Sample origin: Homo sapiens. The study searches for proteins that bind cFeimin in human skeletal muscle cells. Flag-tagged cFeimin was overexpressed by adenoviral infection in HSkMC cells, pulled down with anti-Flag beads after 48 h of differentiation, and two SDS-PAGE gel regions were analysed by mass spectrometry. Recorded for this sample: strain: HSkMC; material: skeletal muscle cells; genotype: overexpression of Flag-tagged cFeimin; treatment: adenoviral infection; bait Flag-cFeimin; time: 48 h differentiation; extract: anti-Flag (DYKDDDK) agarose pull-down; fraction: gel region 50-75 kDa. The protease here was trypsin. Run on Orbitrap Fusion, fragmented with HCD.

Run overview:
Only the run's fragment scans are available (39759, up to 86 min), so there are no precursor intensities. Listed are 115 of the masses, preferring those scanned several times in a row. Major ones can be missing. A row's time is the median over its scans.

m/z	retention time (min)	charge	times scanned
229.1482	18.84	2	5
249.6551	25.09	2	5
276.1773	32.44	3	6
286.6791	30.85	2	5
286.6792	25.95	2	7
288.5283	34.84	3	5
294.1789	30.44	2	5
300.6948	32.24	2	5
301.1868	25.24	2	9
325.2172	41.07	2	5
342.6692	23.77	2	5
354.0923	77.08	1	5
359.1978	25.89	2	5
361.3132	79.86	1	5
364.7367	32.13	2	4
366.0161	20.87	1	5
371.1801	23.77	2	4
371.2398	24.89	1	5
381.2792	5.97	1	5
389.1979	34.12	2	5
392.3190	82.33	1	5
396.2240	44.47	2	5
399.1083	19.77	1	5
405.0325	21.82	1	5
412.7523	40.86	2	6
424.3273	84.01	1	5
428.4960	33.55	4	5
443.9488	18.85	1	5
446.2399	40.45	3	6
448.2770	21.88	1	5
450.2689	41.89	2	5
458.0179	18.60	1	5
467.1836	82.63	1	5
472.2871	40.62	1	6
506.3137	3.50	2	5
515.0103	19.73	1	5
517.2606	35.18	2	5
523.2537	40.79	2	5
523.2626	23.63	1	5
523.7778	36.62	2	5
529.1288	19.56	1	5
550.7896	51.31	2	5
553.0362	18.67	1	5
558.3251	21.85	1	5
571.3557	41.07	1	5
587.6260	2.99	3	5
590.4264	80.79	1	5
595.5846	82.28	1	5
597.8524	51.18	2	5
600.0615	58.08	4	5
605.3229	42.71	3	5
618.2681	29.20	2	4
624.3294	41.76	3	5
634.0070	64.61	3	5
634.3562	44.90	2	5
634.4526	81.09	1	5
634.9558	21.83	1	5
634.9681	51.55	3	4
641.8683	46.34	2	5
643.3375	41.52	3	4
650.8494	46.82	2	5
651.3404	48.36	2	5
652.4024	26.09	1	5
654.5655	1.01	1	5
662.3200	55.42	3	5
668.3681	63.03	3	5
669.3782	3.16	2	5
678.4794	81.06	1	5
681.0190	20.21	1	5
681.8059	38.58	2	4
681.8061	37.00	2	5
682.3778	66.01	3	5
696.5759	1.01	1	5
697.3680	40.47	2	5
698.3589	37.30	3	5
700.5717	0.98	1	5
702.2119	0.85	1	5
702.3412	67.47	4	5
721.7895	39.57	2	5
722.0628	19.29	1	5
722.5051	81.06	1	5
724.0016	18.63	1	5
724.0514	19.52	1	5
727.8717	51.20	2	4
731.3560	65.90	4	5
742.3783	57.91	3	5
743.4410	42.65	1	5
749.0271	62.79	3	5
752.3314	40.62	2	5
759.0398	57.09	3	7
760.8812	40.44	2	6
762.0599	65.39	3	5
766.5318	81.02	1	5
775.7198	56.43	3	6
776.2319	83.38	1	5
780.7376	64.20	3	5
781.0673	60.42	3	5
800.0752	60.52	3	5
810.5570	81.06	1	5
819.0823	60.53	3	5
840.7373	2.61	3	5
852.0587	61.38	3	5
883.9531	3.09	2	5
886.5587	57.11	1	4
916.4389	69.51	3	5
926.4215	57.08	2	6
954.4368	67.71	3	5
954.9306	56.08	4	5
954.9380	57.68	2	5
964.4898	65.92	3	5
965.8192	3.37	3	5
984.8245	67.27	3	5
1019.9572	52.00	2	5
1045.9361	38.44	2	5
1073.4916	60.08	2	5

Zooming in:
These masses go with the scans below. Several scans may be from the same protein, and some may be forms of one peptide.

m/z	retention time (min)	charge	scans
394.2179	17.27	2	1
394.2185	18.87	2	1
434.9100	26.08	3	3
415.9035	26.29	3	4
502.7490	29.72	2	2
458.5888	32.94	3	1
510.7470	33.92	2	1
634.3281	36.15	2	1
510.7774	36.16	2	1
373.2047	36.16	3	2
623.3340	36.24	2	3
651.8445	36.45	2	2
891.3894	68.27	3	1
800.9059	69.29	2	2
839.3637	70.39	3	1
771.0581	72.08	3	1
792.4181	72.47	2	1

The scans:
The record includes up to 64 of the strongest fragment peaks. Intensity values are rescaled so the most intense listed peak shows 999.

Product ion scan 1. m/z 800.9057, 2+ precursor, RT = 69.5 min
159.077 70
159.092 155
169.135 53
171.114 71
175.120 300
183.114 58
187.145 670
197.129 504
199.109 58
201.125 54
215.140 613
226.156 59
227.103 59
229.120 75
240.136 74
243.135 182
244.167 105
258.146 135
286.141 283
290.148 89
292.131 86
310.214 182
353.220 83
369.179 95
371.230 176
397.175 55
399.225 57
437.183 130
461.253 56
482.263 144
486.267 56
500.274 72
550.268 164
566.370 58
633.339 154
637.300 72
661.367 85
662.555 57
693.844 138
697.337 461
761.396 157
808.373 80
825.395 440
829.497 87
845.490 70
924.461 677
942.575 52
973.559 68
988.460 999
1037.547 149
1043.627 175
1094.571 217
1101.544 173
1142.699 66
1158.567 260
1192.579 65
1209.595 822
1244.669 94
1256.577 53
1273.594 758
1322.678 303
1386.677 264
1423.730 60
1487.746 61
Call: ITLN(+0.98)GIYQFIM(+15.99)DR
Posterior probability: 0.99
Could also be: n/a
Protein: Forkhead box protein C2 (FOXC2, Q99958) (or a close relative)
Annotated peaks:
| m/z | ion |
|---|---|
| 988.460 | y7+ |
| 1209.595 | y10-CH4SO+ |
| 1273.594 | y10+ |
| 924.461 | y7-CH4SO+ |
| 187.145 | a2+ |
| 215.140 | b2+ |
| 197.129 | b2-H2O+ |
| 697.337 | y5+ |
| 825.395 | y6+ |
| 1322.678 | y11-CH4SO+ |
| 175.120 | y1+ |
| 286.141 | int. LN(+0.98)G |
| 1386.677 | y11+ |
| 1158.567 | y9+ |
| 1094.571 | y9-CH4SO+ |
| 310.214 | b3-H2O+ |
| 1101.544 | y8+ |
| 550.268 | y4+ |
| 761.396 | y6-CH4SO+ |
| 633.339 | y5-CH4SO+ |
| 1037.547 | y8-CH4SO+ |
| 482.263 | b5-H2O+ |
| 693.844 | y11++ |
| 437.183 | y3+ |
| 290.148 | y2+ |
| 292.131 | int. YQ |
| 808.373 | y6-NH3+ |
| 229.120 | int. LN(+0.98) |
| 637.300 | y10++ |
| 500.274 | b5+ |
| 171.114 | int. GI |
| 1423.730 | y12-CH4SO+ |
| 399.225 | int. LN(+0.98)GI |
| 486.267 | y4-CH4SO+ |
| 201.125 | int. LN(+0.98)-CO |
| 1256.577 | y10-NH3+ |

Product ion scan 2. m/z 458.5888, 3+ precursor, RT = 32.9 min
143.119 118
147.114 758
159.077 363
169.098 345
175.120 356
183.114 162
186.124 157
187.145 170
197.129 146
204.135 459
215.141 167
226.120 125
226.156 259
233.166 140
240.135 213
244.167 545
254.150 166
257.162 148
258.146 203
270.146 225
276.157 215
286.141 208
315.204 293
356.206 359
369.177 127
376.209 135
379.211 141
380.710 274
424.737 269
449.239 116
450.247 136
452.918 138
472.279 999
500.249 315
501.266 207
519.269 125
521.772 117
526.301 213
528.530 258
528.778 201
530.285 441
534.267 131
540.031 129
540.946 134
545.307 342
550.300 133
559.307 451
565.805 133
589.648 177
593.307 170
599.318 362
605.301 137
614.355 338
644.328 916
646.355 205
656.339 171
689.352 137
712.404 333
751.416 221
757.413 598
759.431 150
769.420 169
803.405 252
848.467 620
Call: KGAPATPHLADAPK
Posterior probability: 0.99
Could also be: n/a
Protein: Forkhead box protein C2 (FOXC2, Q99958)
Annotated peaks:
| m/z | ion |
|---|---|
| 147.114 | y1+ |
| 848.467 | y8+ |
| 244.167 | y2+ |
| 559.307 | y11++ |
| 530.285 | b11++ |
| 169.098 | b2-NH3+ |
| 614.355 | y6+ |
| 315.204 | y3+ |
| 380.710 | b8++ |
| 424.737 | y8++ |
| 226.156 | y2-H2O+ |
| 270.146 | int. PAT |
| 751.416 | y7+ |
| 526.301 | b6+ |
| 240.135 | b3-NH3+ |
| 501.266 | y5+ |
| 186.124 | b2+ |
| 257.162 | b3+ |
| 452.918 | precursor-NH3+++ |
| 376.209 | y7++ |
| 565.805 | b12++ |
| 550.300 | y11-H2O++ |
| 534.267 | int. PHLAD |
| 226.120 | int. GAP |
| 521.772 | b11-NH3++ |

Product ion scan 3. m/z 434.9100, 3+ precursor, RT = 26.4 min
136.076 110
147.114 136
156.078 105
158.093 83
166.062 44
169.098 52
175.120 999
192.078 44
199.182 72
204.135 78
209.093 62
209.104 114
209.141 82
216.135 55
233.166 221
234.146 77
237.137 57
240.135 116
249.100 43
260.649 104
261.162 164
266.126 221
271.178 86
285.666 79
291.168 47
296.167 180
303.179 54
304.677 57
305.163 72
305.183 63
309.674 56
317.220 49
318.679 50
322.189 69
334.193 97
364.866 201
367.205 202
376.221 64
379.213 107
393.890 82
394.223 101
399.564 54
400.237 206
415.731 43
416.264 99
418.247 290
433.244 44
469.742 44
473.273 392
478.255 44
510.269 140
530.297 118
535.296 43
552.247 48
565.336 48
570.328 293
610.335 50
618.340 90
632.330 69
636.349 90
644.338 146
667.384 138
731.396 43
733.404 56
Call: AH(+57.02)LKEPPPAASK
Posterior probability: 0.40
Could also be: (+57.02)-AHLKEPPPAASK (0.25); AHLKE(+57.02)PPPAASK (0.05)
Too few site-determining ions to place the modification firmly.
Protein: Forkhead box protein C2 (FOXC2, Q99958), if the peptide is right
Annotated peaks for the first candidate:
| m/z | ion |
|---|---|
| 473.273 | y5+ |
| 570.328 | y6+ |
| 266.126 | b2+ |
| 367.205 | b6++ |
| 667.384 | y7+ |
| 147.114 | y1+ |
| 240.135 | int. PAA |
| 379.213 | b3+ |
| 334.193 | y7++ |
| 636.349 | b5+ |
| 618.340 | b5-H2O+ |
| 285.666 | y6++ |
| 234.146 | y2+ |
| 376.221 | y4+ |
| 305.183 | y3+ |
| 733.404 | b6+ |
| 309.674 | b5-H2O++ |
| 216.135 | y2-H2O+ |
| 318.679 | b5++ |
| 415.731 | b7++ |
| 535.296 | b10++ |

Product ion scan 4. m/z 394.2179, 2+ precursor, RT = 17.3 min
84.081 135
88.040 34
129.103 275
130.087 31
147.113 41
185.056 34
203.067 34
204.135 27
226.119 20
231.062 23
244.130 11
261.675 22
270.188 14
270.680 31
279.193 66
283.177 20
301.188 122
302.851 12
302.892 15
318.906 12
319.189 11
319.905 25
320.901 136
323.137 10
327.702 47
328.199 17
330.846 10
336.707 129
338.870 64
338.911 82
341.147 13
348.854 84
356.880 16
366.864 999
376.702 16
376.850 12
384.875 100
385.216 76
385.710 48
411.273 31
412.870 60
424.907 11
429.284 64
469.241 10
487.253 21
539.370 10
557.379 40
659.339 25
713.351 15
Call: DDKKPGK
Posterior probability: 0.99
Could also be: n/a
Protein: Forkhead box protein C2 (FOXC2, Q99958) (or a close relative)
Annotated peaks:
| m/z | ion |
|---|---|
| 129.103 | y1-H2O+ |
| 84.081 | imm K-NH3 |
| 336.707 | y6++ |
| 301.188 | y3+ |
| 385.216 | precursor-H2O++ |
| 279.193 | y5++ |
| 429.284 | y4+ |
| 385.710 | precursor-NH3++ |
| 327.702 | y6-H2O++ |
| 147.113 | y1+ |
| 557.379 | y5+ |
| 203.067 | a2+ |
| 88.040 | a1+ |
| 270.680 | y5-NH3++ |
| 130.087 | y1-NH3+ |
| 411.273 | y4-H2O+ |
| 204.135 | y2+ |
| 231.062 | b2+ |
| 487.253 | b4+ |
| 283.177 | y3-H2O+ |
| 341.147 | b3-H2O+ |
| 244.130 | b4++ |
| 469.241 | b4-H2O+ |

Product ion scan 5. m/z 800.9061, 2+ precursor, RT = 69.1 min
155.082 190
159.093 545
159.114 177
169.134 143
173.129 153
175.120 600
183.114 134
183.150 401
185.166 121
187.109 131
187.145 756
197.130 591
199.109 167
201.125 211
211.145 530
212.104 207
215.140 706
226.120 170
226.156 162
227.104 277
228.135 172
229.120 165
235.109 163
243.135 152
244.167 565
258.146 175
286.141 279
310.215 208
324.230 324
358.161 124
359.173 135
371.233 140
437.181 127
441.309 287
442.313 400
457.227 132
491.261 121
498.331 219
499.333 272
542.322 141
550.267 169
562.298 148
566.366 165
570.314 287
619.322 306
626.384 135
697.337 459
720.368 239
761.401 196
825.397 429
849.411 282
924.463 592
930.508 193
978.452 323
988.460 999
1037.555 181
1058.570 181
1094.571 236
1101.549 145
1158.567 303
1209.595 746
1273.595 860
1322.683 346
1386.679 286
The same precursor as scan 1 and at about the same time. Recurring here: scan 1's y4+, y5+, y6+, y7+, y8+, y9+, y10+ and y11+.
Call: ITLN(+0.98)GIYQFIM(+15.99)DR
Posterior probability: 0.99
Could also be: n/a
Protein: Forkhead box protein C2 (FOXC2, Q99958) (or a close relative)
Annotated peaks:
| m/z | ion |
|---|---|
| 988.460 | y7+ |
| 1273.595 | y10+ |
| 187.145 | a2+ |
| 1209.595 | y10-CH4SO+ |
| 215.140 | b2+ |
| 175.120 | y1+ |
| 924.463 | y7-CH4SO+ |
| 197.130 | b2-H2O+ |
| 697.337 | y5+ |
| 825.397 | y6+ |
| 1322.683 | y11-CH4SO+ |
| 1158.567 | y9+ |
| 1386.679 | y11+ |
| 286.141 | int. LN(+0.98)G |
| 1094.571 | y9-CH4SO+ |
| 310.215 | b3-H2O+ |
| 761.401 | y6-CH4SO+ |
| 550.267 | y4+ |
| 1101.549 | y8+ |
| 437.181 | y3+ |

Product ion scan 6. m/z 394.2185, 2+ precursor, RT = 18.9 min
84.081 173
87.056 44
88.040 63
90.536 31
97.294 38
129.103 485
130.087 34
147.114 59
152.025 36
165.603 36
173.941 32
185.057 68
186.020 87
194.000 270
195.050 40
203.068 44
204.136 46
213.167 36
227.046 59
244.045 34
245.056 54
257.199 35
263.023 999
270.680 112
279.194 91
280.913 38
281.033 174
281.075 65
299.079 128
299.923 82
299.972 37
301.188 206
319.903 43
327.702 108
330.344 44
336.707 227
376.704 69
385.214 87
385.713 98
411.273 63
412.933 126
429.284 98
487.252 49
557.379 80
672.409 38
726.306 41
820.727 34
The same precursor as scan 4, but 2 min later. Recurring here: scan 4's b4+, y1+, y2+, y3+, y4+, y5+, y5++ and y6++.
Call: DDKKPGK
Posterior probability: 0.99
Could also be: n/a
Protein: Forkhead box protein C2 (FOXC2, Q99958) (or a close relative)
Annotated peaks:
| m/z | ion |
|---|---|
| 129.103 | y1-H2O+ |
| 336.707 | y6++ |
| 301.188 | y3+ |
| 84.081 | imm K-NH3 |
| 270.680 | y5-NH3++ |
| 327.702 | y6-H2O++ |
| 429.284 | y4+ |
| 279.194 | y5++ |
| 385.214 | precursor-H2O++ |
| 557.379 | y5+ |
| 88.040 | a1+ |
| 411.273 | y4-H2O+ |
| 147.114 | y1+ |
| 487.252 | b4+ |
| 204.136 | y2+ |
| 203.068 | a2+ |
| 672.409 | y6+ |
| 130.087 | y1-NH3+ |

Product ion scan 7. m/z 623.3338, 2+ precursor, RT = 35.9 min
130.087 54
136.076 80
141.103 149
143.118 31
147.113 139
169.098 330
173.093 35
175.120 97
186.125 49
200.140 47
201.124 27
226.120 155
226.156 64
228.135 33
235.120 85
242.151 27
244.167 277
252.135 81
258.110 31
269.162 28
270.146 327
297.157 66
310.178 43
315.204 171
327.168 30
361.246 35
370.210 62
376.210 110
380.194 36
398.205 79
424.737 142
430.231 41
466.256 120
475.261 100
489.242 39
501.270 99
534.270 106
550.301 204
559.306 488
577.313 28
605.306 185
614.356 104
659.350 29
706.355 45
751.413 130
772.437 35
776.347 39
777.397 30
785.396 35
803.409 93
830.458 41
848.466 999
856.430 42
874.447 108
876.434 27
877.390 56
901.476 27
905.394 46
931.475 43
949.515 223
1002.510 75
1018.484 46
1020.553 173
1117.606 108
Relative to scan 2, this peptide measures about 128.09 Da lighter. The peaks in common include scan 2's y3+, y5+, y6+, y7+, y7++, y8+, y8++ and y11++. Moved by the same mass: that scan's b6+ to 398.205 (b5+ here).
Call: GAPATPHLADAPK
Posterior probability: 0.99
Could also be: n/a
Protein: Forkhead box protein C2 (FOXC2, Q99958)
Annotated peaks:
| m/z | ion |
|---|---|
| 848.466 | y8+ |
| 559.306 | y11++ |
| 169.098 | int. AP |
| 270.146 | int. PAT |
| 244.167 | y2+ |
| 949.515 | y9+ |
| 550.301 | y11-H2O++ |
| 605.306 | int. PHLADA |
| 1020.553 | y10+ |
| 315.204 | y3+ |
| 226.120 | b3+ |
| 141.103 | int. AP-CO |
| 424.737 | y8++ |
| 147.113 | y1+ |
| 751.413 | y7+ |
| 466.256 | y9-H2O++ |
| 376.210 | y7++ |
| 1117.606 | y11+ |
| 534.270 | int. PHLAD |
| 614.356 | y6+ |
| 475.261 | y9++ |
| 501.270 | y5+ |
| 235.120 | int. PH |
| 252.135 | int. PAT-H2O |
| 398.205 | b5+ |
| 1002.510 | b11+ |
| 297.157 | b4+ |
| 226.156 | y2-H2O+ |
| 370.210 | a5+ |
| 130.087 | y1-NH3+ |
| 931.475 | b10+ |
| 430.231 | y4+ |
| 830.458 | y8-H2O+ |
| 380.194 | b5-H2O+ |
| 173.093 | int. AT |
| 258.110 | int. ADA |
| 269.162 | a4+ |

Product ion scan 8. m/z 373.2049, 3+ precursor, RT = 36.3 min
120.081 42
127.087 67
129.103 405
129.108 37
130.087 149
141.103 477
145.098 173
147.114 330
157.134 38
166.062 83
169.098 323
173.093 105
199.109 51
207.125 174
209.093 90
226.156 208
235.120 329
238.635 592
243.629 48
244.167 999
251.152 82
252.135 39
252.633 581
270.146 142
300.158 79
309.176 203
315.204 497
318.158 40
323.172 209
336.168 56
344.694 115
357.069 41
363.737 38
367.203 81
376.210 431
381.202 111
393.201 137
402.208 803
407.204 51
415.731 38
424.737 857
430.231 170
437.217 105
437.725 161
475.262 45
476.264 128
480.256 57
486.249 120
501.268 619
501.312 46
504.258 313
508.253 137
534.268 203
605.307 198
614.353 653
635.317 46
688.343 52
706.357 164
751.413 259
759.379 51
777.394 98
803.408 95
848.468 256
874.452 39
Compared with scan 7, the neutral mass is about 128.06 Da lighter. The peaks in common include scan 7's y4+, y5+, y6+, y7+, y7++, y8+, y8++ and y9++. Shifted by that mass: that scan's b4+ to 169.098 (b2+ here), b5+ to 270.146 (b3+ here), b10+ to 803.408 (b8+ here), b11+ to 874.452 (b9+ here).
Call: PATPHLADAPK
Posterior probability: 0.99
Could also be: n/a
Protein: Forkhead box protein C2 (FOXC2, Q99958)
Annotated peaks:
| m/z | ion |
|---|---|
| 244.167 | y2+ |
| 424.737 | y8++ |
| 402.208 | b8++ |
| 614.353 | y6+ |
| 501.268 | y5+ |
| 252.633 | b5++ |
| 315.204 | y3+ |
| 141.103 | a2+ |
| 376.210 | y7++ |
| 129.103 | y1-H2O+ |
| 147.114 | y1+ |
| 235.120 | int. PH |
| 169.098 | b2+ |
| 504.258 | b5+ |
| 751.413 | y7+ |
| 848.468 | y8+ |
| 226.156 | y2-H2O+ |
| 309.176 | b6++ |
| 534.268 | int. PHLAD |
| 605.307 | int. PHLADA |
| 207.125 | int. PH-CO |
| 145.098 | int. AT-CO |
| 430.231 | y4+ |
| 437.725 | b9++ |
| 130.087 | y1-NH3+ |
| 270.146 | b3+ |
| 393.201 | b8-H2O++ |
| 476.264 | a5+ |
| 486.249 | b10++ |
| 344.694 | b7++ |
| 437.217 | int. HLAD |
| 173.093 | int. AT |
| 803.408 | b8+ |
| 251.152 | int. HL |
| 367.203 | b4+ |
| 300.158 | int. LAD |
| 336.168 | int. TPH |
| 407.204 | int. ATPH |
| 199.109 | int. TP |
| 243.629 | b5-H2O++ |
| 475.262 | y9++ |
| 318.158 | int. TPH-H2O |
| 252.135 | b3-H2O+ |
| 874.452 | b9+ |
| 415.731 | y8-H2O++ |

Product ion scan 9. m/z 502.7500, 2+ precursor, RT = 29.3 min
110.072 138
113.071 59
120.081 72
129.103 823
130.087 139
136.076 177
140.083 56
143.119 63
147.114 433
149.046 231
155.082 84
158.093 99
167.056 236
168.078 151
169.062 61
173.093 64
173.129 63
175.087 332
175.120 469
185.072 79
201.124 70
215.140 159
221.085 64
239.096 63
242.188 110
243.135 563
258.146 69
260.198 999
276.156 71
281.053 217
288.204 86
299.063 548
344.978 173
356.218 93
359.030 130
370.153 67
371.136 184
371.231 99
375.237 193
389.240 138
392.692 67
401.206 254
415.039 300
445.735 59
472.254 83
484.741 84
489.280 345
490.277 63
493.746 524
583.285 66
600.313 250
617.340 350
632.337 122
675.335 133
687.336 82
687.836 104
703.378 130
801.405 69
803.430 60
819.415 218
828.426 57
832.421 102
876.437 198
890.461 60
Call: QGW(+15.99)QNSIR
Posterior probability: 0.75
Could also be: n/a
Protein: Forkhead box protein C2 (FOXC2, Q99958) (or a close relative), if the peptide is right
Annotated peaks:
| m/z | ion |
|---|---|
| 493.746 | precursor-H2O++ |
| 175.120 | y1+ |
| 617.340 | y5+ |
| 489.280 | y4+ |
| 401.206 | y6-H2O++ |
| 600.313 | y5-NH3+ |
| 819.415 | y6+ |
| 876.437 | y7+ |
| 375.237 | y3+ |
| 371.136 | b3-NH3+ |
| 168.078 | b2-H2O+ |
| 158.093 | a2+ |
| 288.204 | y2+ |
| 472.254 | y4-NH3+ |
| 801.405 | y6-H2O+ |
| 370.153 | b3-H2O+ |
| 169.062 | b2-NH3+ |

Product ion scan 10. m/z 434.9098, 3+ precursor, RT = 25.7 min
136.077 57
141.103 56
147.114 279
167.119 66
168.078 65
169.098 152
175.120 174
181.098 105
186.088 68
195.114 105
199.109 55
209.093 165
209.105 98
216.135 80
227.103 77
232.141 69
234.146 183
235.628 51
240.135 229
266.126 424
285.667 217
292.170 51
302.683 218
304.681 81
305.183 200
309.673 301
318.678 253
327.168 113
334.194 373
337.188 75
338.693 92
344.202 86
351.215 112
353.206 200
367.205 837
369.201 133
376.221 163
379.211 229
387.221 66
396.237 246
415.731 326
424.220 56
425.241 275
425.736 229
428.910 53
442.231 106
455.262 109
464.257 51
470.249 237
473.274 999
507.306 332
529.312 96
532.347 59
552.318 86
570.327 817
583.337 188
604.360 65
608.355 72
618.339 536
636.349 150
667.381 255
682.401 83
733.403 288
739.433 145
Call: (+57.02)-AHLKEPPPAASK
Posterior probability: 0.50
Could also be: AH(+57.02)LKEPPPAASK (0.20)
Too few site-determining ions to place the modification firmly.
Protein: Forkhead box protein C2 (FOXC2, Q99958), if the peptide is right
Annotated peaks for the first candidate:
| m/z | ion |
|---|---|
| 473.274 | y5+ |
| 367.205 | b6++ |
| 570.327 | y6+ |
| 618.339 | b5-H2O+ |
| 266.126 | b2+ |
| 334.194 | y7++ |
| 507.306 | b4+ |
| 415.731 | b7++ |
| 309.673 | b5-H2O++ |
| 733.403 | b6+ |
| 147.114 | y1+ |
| 667.381 | y7+ |
| 318.678 | b5++ |
| 240.135 | int. PAA |
| 379.211 | b3+ |
| 285.667 | y6++ |
| 305.183 | y3+ |
| 234.146 | y2+ |
| 209.093 | int. EP-H2O |
| 376.221 | y4+ |
| 169.098 | int. PA |
| 636.349 | b5+ |
| 327.168 | int. PAAS |
| 351.215 | a3+ |
| 455.262 | y5-H2O+ |
| 195.114 | int. PP |
| 552.318 | y6-H2O+ |
| 216.135 | y2-H2O+ |
| 227.103 | int. EP |
| 337.188 | int. PPAA |
| 608.355 | a5+ |
| 167.119 | int. PP-CO |
| 141.103 | int. PA-CO |
| 424.220 | int. PPAAS |
| 199.109 | int. EP-CO |
| 428.910 | precursor-H2O+++ |
| 464.257 | b8++ |

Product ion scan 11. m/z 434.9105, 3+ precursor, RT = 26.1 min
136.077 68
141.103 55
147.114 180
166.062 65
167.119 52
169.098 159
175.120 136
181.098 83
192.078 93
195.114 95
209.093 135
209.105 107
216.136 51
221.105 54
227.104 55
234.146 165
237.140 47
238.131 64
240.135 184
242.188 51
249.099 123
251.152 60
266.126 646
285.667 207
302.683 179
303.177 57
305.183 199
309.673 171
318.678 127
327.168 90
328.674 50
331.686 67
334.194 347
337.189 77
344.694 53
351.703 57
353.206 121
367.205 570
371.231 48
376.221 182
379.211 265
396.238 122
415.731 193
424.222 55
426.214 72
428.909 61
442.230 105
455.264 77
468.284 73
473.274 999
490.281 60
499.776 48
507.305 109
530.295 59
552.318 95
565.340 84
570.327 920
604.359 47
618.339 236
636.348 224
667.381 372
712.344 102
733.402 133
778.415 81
Call: (+57.02)-AHLKEPPPAASK
Posterior probability: 0.50
Could also be: AH(+57.02)LKEPPPAASK (0.20)
Too few site-determining ions to place the modification firmly.
Protein: Forkhead box protein C2 (FOXC2, Q99958), if the peptide is right
Annotated peaks for the first candidate:
| m/z | ion |
|---|---|
| 473.274 | y5+ |
| 570.327 | y6+ |
| 266.126 | b2+ |
| 367.205 | b6++ |
| 667.381 | y7+ |
| 334.194 | y7++ |
| 379.211 | b3+ |
| 618.339 | b5-H2O+ |
| 636.348 | b5+ |
| 285.667 | y6++ |
| 305.183 | y3+ |
| 415.731 | b7++ |
| 240.135 | int. PAA |
| 376.221 | y4+ |
| 147.114 | y1+ |
| 309.673 | b5-H2O++ |
| 234.146 | y2+ |
| 169.098 | int. PA |
| 209.093 | int. EP-H2O |
| 733.402 | b6+ |
| 318.678 | b5++ |
| 507.305 | b4+ |
| 552.318 | y6-H2O+ |
| 195.114 | int. PP |
| 327.168 | int. PAAS |
| 778.415 | y8-H2O+ |
| 455.264 | y5-H2O+ |
| 337.189 | int. PPAA |
| 468.284 | int. LKEP |
| 238.131 | a2+ |
| 428.909 | precursor-H2O+++ |
| 251.152 | int. HL |
| 490.281 | b4-NH3+ |
| 424.222 | int. PPAAS |
| 227.104 | int. EP |
| 141.103 | int. PA-CO |
| 167.119 | int. PP-CO |
| 242.188 | int. LK |
| 216.136 | y2-H2O+ |
| 371.231 | int. LKE |
| 499.776 | b9++ |
| 237.140 | y5++ |

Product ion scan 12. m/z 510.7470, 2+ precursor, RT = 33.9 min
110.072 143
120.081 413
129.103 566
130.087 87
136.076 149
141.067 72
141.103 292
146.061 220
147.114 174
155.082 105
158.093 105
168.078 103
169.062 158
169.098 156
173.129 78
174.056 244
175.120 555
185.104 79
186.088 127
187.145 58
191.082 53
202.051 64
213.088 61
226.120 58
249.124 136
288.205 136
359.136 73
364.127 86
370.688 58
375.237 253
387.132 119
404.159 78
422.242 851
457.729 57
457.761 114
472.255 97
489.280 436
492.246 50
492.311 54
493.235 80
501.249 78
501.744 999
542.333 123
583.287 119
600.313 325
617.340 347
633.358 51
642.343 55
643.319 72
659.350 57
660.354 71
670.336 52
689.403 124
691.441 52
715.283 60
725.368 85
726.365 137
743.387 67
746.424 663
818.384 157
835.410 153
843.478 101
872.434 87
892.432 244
Call: QGW(+31.99)QNSIR
Posterior probability: 0.90
Could also be: n/a
Protein: Forkhead box protein C2 (FOXC2, Q99958) (or a close relative)
Annotated peaks:
| m/z | ion |
|---|---|
| 501.744 | precursor-H2O++ |
| 175.120 | y1+ |
| 489.280 | y4+ |
| 617.340 | y5+ |
| 600.313 | y5-NH3+ |
| 375.237 | y3+ |
| 892.432 | y7+ |
| 169.062 | b2-NH3+ |
| 818.384 | y6-NH3+ |
| 835.410 | y6+ |
| 288.205 | y2+ |
| 186.088 | b2+ |
| 387.132 | b3-NH3+ |
| 158.093 | a2+ |
| 168.078 | b2-H2O+ |
| 472.255 | y4-NH3+ |
| 404.159 | b3+ |
| 715.283 | b6-H2O+ |

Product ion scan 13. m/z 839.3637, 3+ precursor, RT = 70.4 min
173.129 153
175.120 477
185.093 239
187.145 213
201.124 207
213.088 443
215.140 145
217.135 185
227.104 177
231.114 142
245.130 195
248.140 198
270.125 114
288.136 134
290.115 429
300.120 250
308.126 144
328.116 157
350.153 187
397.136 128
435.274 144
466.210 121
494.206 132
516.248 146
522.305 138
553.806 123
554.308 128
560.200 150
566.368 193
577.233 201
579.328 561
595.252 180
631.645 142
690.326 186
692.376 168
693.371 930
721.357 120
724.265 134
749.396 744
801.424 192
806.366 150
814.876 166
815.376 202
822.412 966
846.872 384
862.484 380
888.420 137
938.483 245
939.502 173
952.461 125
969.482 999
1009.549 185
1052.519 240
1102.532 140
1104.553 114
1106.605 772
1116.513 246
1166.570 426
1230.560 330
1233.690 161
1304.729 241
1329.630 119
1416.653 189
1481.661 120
Call: GSYWTLDPDSYNM(+15.99)FENGSFLR picked at isotope +1
Posterior probability: 0.98
Could also be: n/a
Protein: Forkhead box protein C2 (FOXC2, Q99958) (or a close relative)
Annotated peaks:
| m/z | ion |
|---|---|
| 969.482 | y8+ |
| 822.412 | y7+ |
| 693.371 | y6+ |
| 579.328 | y5+ |
| 175.120 | y1+ |
| 213.088 | int. DP |
| 290.115 | b3-H2O+ |
| 1166.570 | y10-CH4SO+ |
| 846.872 | y14++ |
| 1230.560 | y10+ |
| 300.120 | int. PDS |
| 1116.513 | y9+ |
| 1052.519 | y9-CH4SO+ |
| 185.093 | int. DP-CO |
| 187.145 | int. TL-CO |
| 815.376 | y14-CH4SO++ 13C |
| 1416.653 | y12-CH4SO+ |
| 350.153 | int. YW |
| 690.326 | b6-H2O+ |
| 595.252 | b5+ |
| 814.876 | y14-CH4SO++ |
| 328.116 | int. DPD |
| 516.248 | int. WTLD |
| 215.140 | int. TL |
| 308.126 | b3+ |
| 435.274 | y3+ |
| 522.305 | y4+ |
| 288.136 | int. WT |
| 724.265 | int. PDSYNM(+15.99) |
| 494.206 | b4+ |
| 952.461 | y8-NH3+ |
| 466.210 | a4+ |
| 1329.630 | y11-CH4SO+ |
| 270.125 | int. WT-H2O |

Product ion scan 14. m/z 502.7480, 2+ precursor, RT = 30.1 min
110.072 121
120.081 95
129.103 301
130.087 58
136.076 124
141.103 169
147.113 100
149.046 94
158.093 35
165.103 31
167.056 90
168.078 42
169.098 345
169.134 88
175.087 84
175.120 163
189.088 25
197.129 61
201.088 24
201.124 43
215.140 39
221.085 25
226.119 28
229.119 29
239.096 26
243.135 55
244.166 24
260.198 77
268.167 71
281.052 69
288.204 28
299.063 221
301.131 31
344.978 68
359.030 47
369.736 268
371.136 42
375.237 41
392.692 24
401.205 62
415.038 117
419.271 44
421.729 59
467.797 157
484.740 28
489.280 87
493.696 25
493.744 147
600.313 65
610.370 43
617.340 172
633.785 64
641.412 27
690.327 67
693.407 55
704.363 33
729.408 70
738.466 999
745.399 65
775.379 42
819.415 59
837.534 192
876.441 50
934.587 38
Relative to scan 12, this peptide measures about 16.00 Da lighter. The peaks in common include that scan's y1+, y2+, y3+, y4+ and y5+. Shifted by that mass: scan 12's y6+ to 819.415, y7+ to 876.441.
Call: QGW(+15.99)QNSIR
Posterior probability: 0.90
Could also be: n/a
Protein: Forkhead box protein C2 (FOXC2, Q99958) (or a close relative)
Annotated peaks:
| m/z | ion |
|---|---|
| 617.340 | y5+ |
| 175.120 | y1+ |
| 493.744 | precursor-H2O++ |
| 489.280 | y4+ |
| 600.313 | y5-NH3+ |
| 401.205 | y6-H2O++ |
| 819.415 | y6+ |
| 876.441 | y7+ |
| 168.078 | b2-H2O+ |
| 371.136 | b3-NH3+ |
| 375.237 | y3+ |
| 158.093 | a2+ |
| 288.204 | y2+ |

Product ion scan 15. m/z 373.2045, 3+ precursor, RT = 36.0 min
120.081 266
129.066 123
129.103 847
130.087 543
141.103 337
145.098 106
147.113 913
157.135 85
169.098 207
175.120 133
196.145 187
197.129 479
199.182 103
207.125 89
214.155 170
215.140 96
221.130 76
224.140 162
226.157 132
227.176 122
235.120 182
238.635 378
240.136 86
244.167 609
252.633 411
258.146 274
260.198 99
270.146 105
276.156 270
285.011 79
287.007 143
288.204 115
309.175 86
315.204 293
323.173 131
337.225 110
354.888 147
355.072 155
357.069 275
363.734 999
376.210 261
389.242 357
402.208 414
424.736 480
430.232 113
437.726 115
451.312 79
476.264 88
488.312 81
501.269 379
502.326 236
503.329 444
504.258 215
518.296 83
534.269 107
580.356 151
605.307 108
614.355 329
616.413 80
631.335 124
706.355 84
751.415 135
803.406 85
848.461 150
Same precursor as scan 8 and at about the same time. The peaks in common include scan 8's y3+, y4+, y5+, y6+, y7+, y7++, y8+ and y8++.
Call: PATPHLADAPK
Posterior probability: 0.99
Could also be: n/a
Protein: Forkhead box protein C2 (FOXC2, Q99958)
Annotated peaks:
| m/z | ion |
|---|---|
| 147.113 | y1+ |
| 129.103 | y1-H2O+ |
| 244.167 | y2+ |
| 130.087 | y1-NH3+ |
| 424.736 | y8++ |
| 402.208 | b8++ |
| 252.633 | b5++ |
| 501.269 | y5+ |
| 141.103 | a2+ |
| 614.355 | y6+ |
| 315.204 | y3+ |
| 376.210 | y7++ |
| 504.258 | b5+ |
| 169.098 | b2+ |
| 235.120 | int. PH |
| 848.461 | y8+ |
| 751.415 | y7+ |
| 226.157 | y2-H2O+ |
| 437.726 | b9++ |
| 430.232 | y4+ |
| 605.307 | int. PHLADA |
| 534.269 | int. PHLAD |
| 270.146 | b3+ |
| 207.125 | int. PH-CO |
| 476.264 | a5+ |
| 309.175 | b6++ |
| 803.406 | b8+ |

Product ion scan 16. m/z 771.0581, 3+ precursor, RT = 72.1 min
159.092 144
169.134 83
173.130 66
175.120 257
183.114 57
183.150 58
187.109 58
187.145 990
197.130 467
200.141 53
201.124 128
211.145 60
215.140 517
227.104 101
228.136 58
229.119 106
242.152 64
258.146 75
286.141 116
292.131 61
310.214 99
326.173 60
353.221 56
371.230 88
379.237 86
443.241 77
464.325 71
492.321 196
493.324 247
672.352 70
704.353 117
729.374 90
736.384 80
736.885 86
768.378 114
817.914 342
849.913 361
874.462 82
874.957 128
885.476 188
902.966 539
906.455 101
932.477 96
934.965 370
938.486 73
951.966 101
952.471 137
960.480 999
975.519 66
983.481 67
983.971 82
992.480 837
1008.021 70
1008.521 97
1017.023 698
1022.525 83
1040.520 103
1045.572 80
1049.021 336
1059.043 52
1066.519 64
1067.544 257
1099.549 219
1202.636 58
Compared with scan 1, this peptide measures about 710.36 Da heavier. The peaks in common include that scan's b2+ and y1+. Moved by the same mass, divided by the ion's charge: that scan's y10++ to 992.480 (y15++ here), y11++ to 1049.021 (y16++ here).
Call: ITLN(+0.98)GIYQFIM(+15.99)DRFPFYR
Posterior probability: 0.99
Could also be: n/a
Protein: Forkhead box protein C2 (FOXC2, Q99958) (or a close relative)
Annotated peaks:
| m/z | ion |
|---|---|
| 960.480 | y15-CH4SO++ |
| 187.145 | a2+ |
| 992.480 | y15++ |
| 1017.023 | y16-CH4SO++ |
| 902.966 | y14-CH4SO++ |
| 215.140 | b2+ |
| 197.130 | b2-H2O+ |
| 934.965 | y14++ |
| 849.913 | y12++ |
| 817.914 | y12-CH4SO++ |
| 1049.021 | y16++ |
| 175.120 | y1+ |
| 1067.544 | y17-CH4SO++ |
| 1099.549 | y17++ |
| 885.476 | y6+ |
| 874.957 | y13-CH4SO++ 13C |
| 201.124 | int. LN(+0.98)-CO |
| 704.353 | y10++ |
| 286.141 | int. LN(+0.98)G |
| 768.378 | y11++ |
| 229.119 | int. LN(+0.98) |
| 906.455 | y13++ |
| 310.214 | b3-H2O+ |
| 729.374 | y5+ |
| 736.885 | y11-CH4SO++ 13C |
| 983.971 | y15-NH3++ |
| 874.462 | y13-CH4SO++ |
| 736.384 | y11-CH4SO++ |
| 443.241 | y6++ |
| 672.352 | y10-CH4SO++ |
| 983.481 | y7-NH3+ |
| 292.131 | int. YQ |

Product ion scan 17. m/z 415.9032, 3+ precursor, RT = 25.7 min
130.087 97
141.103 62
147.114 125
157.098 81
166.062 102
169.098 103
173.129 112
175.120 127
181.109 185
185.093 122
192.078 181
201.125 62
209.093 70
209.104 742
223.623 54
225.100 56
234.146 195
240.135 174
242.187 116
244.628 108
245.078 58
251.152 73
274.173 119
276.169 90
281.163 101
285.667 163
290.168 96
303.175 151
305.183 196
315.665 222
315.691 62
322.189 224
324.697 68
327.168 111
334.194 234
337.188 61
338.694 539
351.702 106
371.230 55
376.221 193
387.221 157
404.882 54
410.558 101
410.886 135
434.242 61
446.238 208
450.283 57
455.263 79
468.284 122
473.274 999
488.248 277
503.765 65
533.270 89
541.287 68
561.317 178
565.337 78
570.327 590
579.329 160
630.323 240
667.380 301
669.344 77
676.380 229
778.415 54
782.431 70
Call: AHLKEPPPAASK
Posterior probability: 0.99
Could also be: n/a
Protein: Forkhead box protein C2 (FOXC2, Q99958)
Annotated peaks:
| m/z | ion |
|---|---|
| 473.274 | y5+ |
| 209.104 | b2+ |
| 570.327 | y6+ |
| 338.694 | b6++ |
| 667.380 | y7+ |
| 334.194 | y7++ |
| 676.380 | b6+ |
| 322.189 | b3+ |
| 305.183 | y3+ |
| 234.146 | y2+ |
| 376.221 | y4+ |
| 181.109 | a2+ |
| 561.317 | b5-H2O+ |
| 240.135 | int. PAA |
| 285.667 | y6++ |
| 579.329 | b5+ |
| 387.221 | b7++ |
| 147.114 | y1+ |
| 468.284 | int. LKEP |
| 242.187 | int. LK |
| 327.168 | int. PAAS |
| 169.098 | int. PA |
| 281.163 | b5-H2O++ |
| 130.087 | y1-NH3+ |
| 290.168 | b5++ |
| 455.263 | y5-H2O+ |
| 251.152 | int. HL |
| 141.103 | int. PA-CO |
| 434.242 | int. PPPAA |
| 337.188 | int. PPAA |
| 450.283 | b4+ |
| 371.230 | int. LKE |
| 778.415 | y8-H2O+ |

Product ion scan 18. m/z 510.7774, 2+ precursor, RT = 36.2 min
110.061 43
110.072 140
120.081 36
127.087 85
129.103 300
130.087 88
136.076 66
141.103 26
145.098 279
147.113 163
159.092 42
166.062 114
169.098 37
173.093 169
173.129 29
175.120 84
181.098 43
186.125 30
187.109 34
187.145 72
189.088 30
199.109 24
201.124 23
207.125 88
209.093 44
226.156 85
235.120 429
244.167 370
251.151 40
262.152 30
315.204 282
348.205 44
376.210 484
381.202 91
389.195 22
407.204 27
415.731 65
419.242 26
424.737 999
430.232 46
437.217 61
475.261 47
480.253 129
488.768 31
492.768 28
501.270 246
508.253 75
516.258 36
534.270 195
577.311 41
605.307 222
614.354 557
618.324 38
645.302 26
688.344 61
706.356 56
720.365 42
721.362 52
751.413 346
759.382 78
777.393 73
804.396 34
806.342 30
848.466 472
Relative to scan 15, the neutral mass is about 97.05 Da lighter. Shared peaks include scan 15's y3+, y4+, y5+, y6+, y7+, y7++, y8+ and y8++. Shifted by that mass: scan 15's b3+ to 173.093 (b2+ here), b5+ to 407.204 (b4+ here), b8+ to 706.356 (b7+ here).
Call: ATPHLADAPK
Posterior probability: 0.99
Could also be: n/a
Protein: Forkhead box protein C2 (FOXC2, Q99958)
Annotated peaks:
| m/z | ion |
|---|---|
| 424.737 | y8++ |
| 614.354 | y6+ |
| 376.210 | y7++ |
| 848.466 | y8+ |
| 235.120 | int. PH |
| 244.167 | y2+ |
| 751.413 | y7+ |
| 129.103 | y1-H2O+ |
| 315.204 | y3+ |
| 145.098 | a2+ |
| 501.270 | y5+ |
| 605.307 | int. PHLADA |
| 534.270 | int. PHLAD |
| 173.093 | b2+ |
| 147.113 | y1+ |
| 110.072 | imm H |
| 207.125 | int. PH-CO |
| 130.087 | y1-NH3+ |
| 226.156 | y2-H2O+ |
| 759.382 | b8-H2O+ |
| 777.393 | b8+ |
| 415.731 | y8-H2O++ |
| 688.344 | b7-H2O+ |
| 437.217 | int. HLAD |
| 706.356 | b7+ |
| 475.261 | y9++ |
| 430.232 | y4+ |
| 348.205 | int. PHL |
| 181.098 | int. TP-H2O |
| 251.151 | int. HL |
| 169.098 | int. AP |
| 407.204 | b4+ |
| 141.103 | int. AP-CO |
| 419.242 | int. PHLA |
| 199.109 | int. TP |

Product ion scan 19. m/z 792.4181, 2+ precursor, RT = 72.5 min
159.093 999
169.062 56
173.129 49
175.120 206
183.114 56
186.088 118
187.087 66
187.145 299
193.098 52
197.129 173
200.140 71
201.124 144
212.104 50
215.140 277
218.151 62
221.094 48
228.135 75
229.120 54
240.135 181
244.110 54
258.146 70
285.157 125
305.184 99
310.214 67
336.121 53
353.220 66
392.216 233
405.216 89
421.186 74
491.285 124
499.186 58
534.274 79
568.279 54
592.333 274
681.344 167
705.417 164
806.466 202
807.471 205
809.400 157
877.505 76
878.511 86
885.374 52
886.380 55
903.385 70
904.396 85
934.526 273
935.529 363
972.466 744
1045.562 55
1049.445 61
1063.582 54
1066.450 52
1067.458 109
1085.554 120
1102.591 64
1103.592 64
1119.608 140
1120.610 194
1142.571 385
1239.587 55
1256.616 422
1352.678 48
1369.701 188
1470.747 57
Compared with scan 1, the neutral mass is about 16.98 Da lighter. Shared peaks include that scan's b2+ and y1+. Moved by the same mass: that scan's y10+ to 1256.616, y11+ to 1369.701.
Call: ITLNGIYQFIMDR
Posterior probability: 0.99
Could also be: n/a
Protein: Forkhead box protein C2 (FOXC2, Q99958) (or a close relative)
Annotated peaks:
| m/z | ion |
|---|---|
| 972.466 | y7+ |
| 1256.616 | y10+ |
| 1142.571 | y9+ |
| 187.145 | a2+ |
| 215.140 | b2+ |
| 175.120 | y1+ |
| 1369.701 | y11+ |
| 197.129 | b2-H2O+ |
| 681.344 | y5+ |
| 809.400 | y6+ |
| 285.157 | int. LNG |
| 1085.554 | y8+ |
| 405.216 | int. IYQ |
| 534.274 | y4+ |
| 421.186 | y3+ |
| 310.214 | b3-H2O+ |
| 1470.747 | y12+ |
| 1239.587 | y10-NH3+ |
| 1352.678 | y11-NH3+ |

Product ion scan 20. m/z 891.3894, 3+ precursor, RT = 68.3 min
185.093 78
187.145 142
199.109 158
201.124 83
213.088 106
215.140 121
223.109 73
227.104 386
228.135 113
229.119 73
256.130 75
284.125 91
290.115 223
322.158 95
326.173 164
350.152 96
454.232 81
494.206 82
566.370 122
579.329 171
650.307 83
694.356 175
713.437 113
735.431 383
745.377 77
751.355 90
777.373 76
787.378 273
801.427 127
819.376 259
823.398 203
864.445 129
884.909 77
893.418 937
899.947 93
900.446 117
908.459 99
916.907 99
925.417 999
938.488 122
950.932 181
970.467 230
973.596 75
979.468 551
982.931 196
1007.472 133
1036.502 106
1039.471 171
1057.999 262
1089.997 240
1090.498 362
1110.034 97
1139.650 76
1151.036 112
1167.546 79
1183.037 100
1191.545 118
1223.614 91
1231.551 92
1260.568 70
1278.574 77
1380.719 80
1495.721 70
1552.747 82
Call: GSYWTLDPDSYNM(+15.99)FEN(+0.98)GSFLRR
Posterior probability: 0.85
Could also be: n/a
Protein: Forkhead box protein C2 (FOXC2, Q99958) (or a close relative)
Annotated peaks:
| m/z | ion |
|---|---|
| 925.417 | y15++ |
| 893.418 | y15-CH4SO++ |
| 735.431 | y6+ |
| 1090.498 | y18++ 13C |
| 787.378 | y13-CH4SO++ |
| 1057.999 | y18-CH4SO++ |
| 819.376 | y13++ |
| 1089.997 | y18++ |
| 290.115 | b3-H2O+ |
| 982.931 | y16++ |
| 950.932 | y16-CH4SO++ |
| 1039.471 | y17++ |
| 326.173 | int. LDP |
| 1007.472 | y17-CH4SO++ |
| 1151.036 | y19-CH4SO++ |
| 1183.037 | y19++ |
| 916.907 | y15-NH3++ |
| 494.206 | b4+ |

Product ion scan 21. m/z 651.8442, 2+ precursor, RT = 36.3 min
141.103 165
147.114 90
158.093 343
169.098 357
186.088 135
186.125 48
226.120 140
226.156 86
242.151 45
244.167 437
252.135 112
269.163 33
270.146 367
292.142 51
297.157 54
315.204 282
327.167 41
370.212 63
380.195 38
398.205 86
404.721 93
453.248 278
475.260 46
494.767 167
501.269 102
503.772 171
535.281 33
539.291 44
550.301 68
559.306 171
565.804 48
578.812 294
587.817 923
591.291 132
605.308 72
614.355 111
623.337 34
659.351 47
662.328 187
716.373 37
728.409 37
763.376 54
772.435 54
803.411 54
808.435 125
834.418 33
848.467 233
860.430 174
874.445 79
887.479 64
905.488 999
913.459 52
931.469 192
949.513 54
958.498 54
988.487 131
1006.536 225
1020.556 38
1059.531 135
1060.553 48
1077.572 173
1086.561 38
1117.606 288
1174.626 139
Against scan 7, this peptide measures about 57.02 Da heavier. Recurring here: that scan's b3+, b4+, b5+, y1+, y2+, y3+, y5+ and y6+. Moved by the same mass, divided by the ion's charge: that scan's b10+ to 988.487, b11+ to 1059.531, y7+ to 808.435, y7++ to 404.721, y8+ to 905.488.
Call: GAPATPH(+57.02)LADAPK
Posterior probability: 0.90
Could also be: n/a
Protein: Forkhead box protein C2 (FOXC2, Q99958)
Annotated peaks:
| m/z | ion |
|---|---|
| 905.488 | y8+ |
| 587.817 | y11++ |
| 244.167 | y2+ |
| 270.146 | int. PAT |
| 169.098 | int. AP |
| 578.812 | y11-H2O++ |
| 315.204 | y3+ |
| 453.248 | y8++ |
| 1006.536 | y9+ |
| 662.328 | int. PH(+57.02)LADA |
| 1077.572 | y10+ |
| 503.772 | y9++ |
| 494.767 | y9-H2O++ |
| 141.103 | int. AP-CO |
| 226.120 | b3+ |
| 1174.626 | y11+ |
| 1059.531 | b11+ |
| 591.291 | int. PH(+57.02)LAD |
| 988.487 | b10+ |
| 808.435 | y7+ |
| 252.135 | int. PAT-H2O |
| 614.355 | y6+ |
| 501.269 | y5+ |
| 404.721 | y7++ |
| 147.114 | y1+ |
| 226.156 | y2-H2O+ |
| 398.205 | b5+ |
| 887.479 | y8-H2O+ |
| 370.212 | a5+ |
| 297.157 | b4+ |
| 292.142 | int. PH(+57.02) |
| 1060.553 | y10-NH3+ |
| 539.291 | y10++ |
| 380.195 | b5-H2O+ |
| 623.337 | y12++ |
| 269.163 | a4+ |

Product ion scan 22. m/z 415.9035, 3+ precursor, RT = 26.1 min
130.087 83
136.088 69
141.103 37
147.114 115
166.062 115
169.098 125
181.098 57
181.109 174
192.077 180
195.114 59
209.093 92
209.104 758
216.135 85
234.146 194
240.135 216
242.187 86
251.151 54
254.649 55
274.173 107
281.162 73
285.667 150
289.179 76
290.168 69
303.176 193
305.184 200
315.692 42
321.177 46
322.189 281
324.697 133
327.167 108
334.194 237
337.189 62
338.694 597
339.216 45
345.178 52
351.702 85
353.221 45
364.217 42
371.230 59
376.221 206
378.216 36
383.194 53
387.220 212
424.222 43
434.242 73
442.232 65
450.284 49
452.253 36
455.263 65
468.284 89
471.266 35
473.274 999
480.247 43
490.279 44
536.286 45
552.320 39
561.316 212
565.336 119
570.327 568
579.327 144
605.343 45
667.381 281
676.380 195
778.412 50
The same precursor as scan 17 and at about the same time. The peaks in common include scan 17's y2+, y3+, y4+, y5+, y6+, y6++, y7+ and y7++.
Call: AHLKEPPPAASK
Posterior probability: 0.99
Could also be: n/a
Protein: Forkhead box protein C2 (FOXC2, Q99958)
Annotated peaks:
| m/z | ion |
|---|---|
| 473.274 | y5+ |
| 209.104 | b2+ |
| 338.694 | b6++ |
| 570.327 | y6+ |
| 667.381 | y7+ |
| 322.189 | b3+ |
| 334.194 | y7++ |
| 240.135 | int. PAA |
| 561.316 | b5-H2O+ |
| 387.220 | b7++ |
| 376.221 | y4+ |
| 305.184 | y3+ |
| 676.380 | b6+ |
| 234.146 | y2+ |
| 181.109 | a2+ |
| 285.667 | y6++ |
| 579.327 | b5+ |
| 169.098 | int. PA |
| 147.114 | y1+ |
| 327.167 | int. PAAS |
| 468.284 | int. LKEP |
| 242.187 | int. LK |
| 216.135 | y2-H2O+ |
| 130.087 | y1-NH3+ |
| 281.162 | b5-H2O++ |
| 434.242 | int. PPPAA |
| 290.168 | b5++ |
| 455.263 | y5-H2O+ |
| 337.189 | int. PPAA |
| 371.230 | int. LKE |
| 195.114 | int. PP |
| 251.151 | int. HL |
| 778.412 | y8-H2O+ |
| 450.284 | b4+ |
| 353.221 | int. LKE-H2O |
| 424.222 | int. PPAAS |
| 552.320 | y6-H2O+ |
| 141.103 | int. PA-CO |
| 378.216 | b7-H2O++ |
| 452.253 | int. KEPP |
| 471.266 | b9++ |

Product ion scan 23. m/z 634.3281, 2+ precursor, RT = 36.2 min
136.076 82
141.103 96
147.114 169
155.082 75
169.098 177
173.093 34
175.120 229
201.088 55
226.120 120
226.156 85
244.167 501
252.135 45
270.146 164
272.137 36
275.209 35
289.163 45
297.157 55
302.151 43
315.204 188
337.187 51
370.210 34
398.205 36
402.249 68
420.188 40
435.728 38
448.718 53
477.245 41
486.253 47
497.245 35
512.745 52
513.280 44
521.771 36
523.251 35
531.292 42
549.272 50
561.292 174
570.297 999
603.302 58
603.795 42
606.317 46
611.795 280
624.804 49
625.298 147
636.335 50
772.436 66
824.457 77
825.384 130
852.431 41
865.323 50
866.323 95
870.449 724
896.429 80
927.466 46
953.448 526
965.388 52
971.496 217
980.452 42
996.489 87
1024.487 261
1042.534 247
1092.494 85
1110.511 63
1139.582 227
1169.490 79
Against scan 7, the neutral mass is about 21.99 Da heavier. The peaks in common include that scan's b3+, b4+, b5+, y1+, y2+ and y3+. Shifted by that mass: that scan's b10+ to 953.448, b11+ to 1024.487, y5+ to 523.251, y6+ to 636.335, y8+ to 870.449.
Call: GAPATPHLADAPK with a sodium ion in place of a proton (+21.982 Da) (unlocalised)
Posterior probability: 0.90
Could also be: n/a
Protein: Forkhead box protein C2 (FOXC2, Q99958)
Annotated peaks:
| m/z | ion |
|---|---|
| 570.297 | y11++ |
| 870.449 | y8+ |
| 953.448 | b10+ |
| 244.167 | y2+ |
| 1024.487 | b11+ |
| 1042.534 | y10+ |
| 1139.582 | y11+ |
| 971.496 | y9+ |
| 315.204 | y3+ |
| 169.098 | int. AP |
| 561.292 | y11-H2O++ |
| 147.114 | y1+ |
| 270.146 | int. PAT |
| 226.120 | b3+ |
| 141.103 | int. AP-CO |
| 996.489 | a11+ |
| 226.156 | y2-H2O+ |
| 155.082 | int. AT-H2O |
| 297.157 | b4+ |
| 512.745 | b11++ |
| 636.335 | y6+ |
| 486.253 | y9++ |
| 252.135 | int. PAT-H2O |
| 477.245 | b6-H2O+ |
| 852.431 | y8-H2O+ |
| 435.728 | y8++ |
| 521.771 | y10++ |
| 398.205 | b5+ |
| 523.251 | y5+ |
| 173.093 | int. AT |
| 370.210 | a5+ |

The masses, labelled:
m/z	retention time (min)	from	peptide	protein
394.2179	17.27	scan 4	DDKKPGK	FOXC2 (or a close relative)
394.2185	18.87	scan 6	DDKKPGK	FOXC2 (or a close relative)
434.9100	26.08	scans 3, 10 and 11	(+57.02)-AHLKEPPPAASK (uncertain)	FOXC2, if the peptide is right
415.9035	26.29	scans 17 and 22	AHLKEPPPAASK	FOXC2
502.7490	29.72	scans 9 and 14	QGW(+15.99)QNSIR	FOXC2 (or a close relative)
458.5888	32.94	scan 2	KGAPATPHLADAPK	FOXC2
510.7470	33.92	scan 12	QGW(+31.99)QNSIR	FOXC2 (or a close relative)
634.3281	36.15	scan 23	GAPATPHLADAPK and a sodium ion in place of a proton (+21.982 Da), position not fixed by the fragments	FOXC2
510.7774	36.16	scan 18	ATPHLADAPK	FOXC2
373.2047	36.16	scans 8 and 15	PATPHLADAPK	FOXC2
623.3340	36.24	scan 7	GAPATPHLADAPK	FOXC2
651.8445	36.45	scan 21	GAPATPH(+57.02)LADAPK	FOXC2
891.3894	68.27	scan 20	GSYWTLDPDSYNM(+15.99)FEN(+0.98)GSFLRR	FOXC2 (or a close relative)
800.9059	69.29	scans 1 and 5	ITLN(+0.98)GIYQFIM(+15.99)DR	FOXC2 (or a close relative)
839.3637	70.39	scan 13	GSYWTLDPDSYNM(+15.99)FENGSFLR picked at isotope +1	FOXC2 (or a close relative)
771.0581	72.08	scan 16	ITLN(+0.98)GIYQFIM(+15.99)DRFPFYR	FOXC2 (or a close relative)
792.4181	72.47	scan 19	ITLNGIYQFIMDR	FOXC2 (or a close relative)

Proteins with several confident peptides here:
- Scans 1, 2, 4, 5, 6, 7, 8, 12, 13, 14, 15, 16, 17, 18, 19, 20, 21, 22 and 23: 11 peptides of Forkhead box protein C2 (FOXC2, Q99958). These scans cover residues 93-110, 114-121, 136-164 and 181-205 of its 501 residues. 6 of the peptides could also come from a close relative. Scans 3, 9, 10 and 11 may belong here too.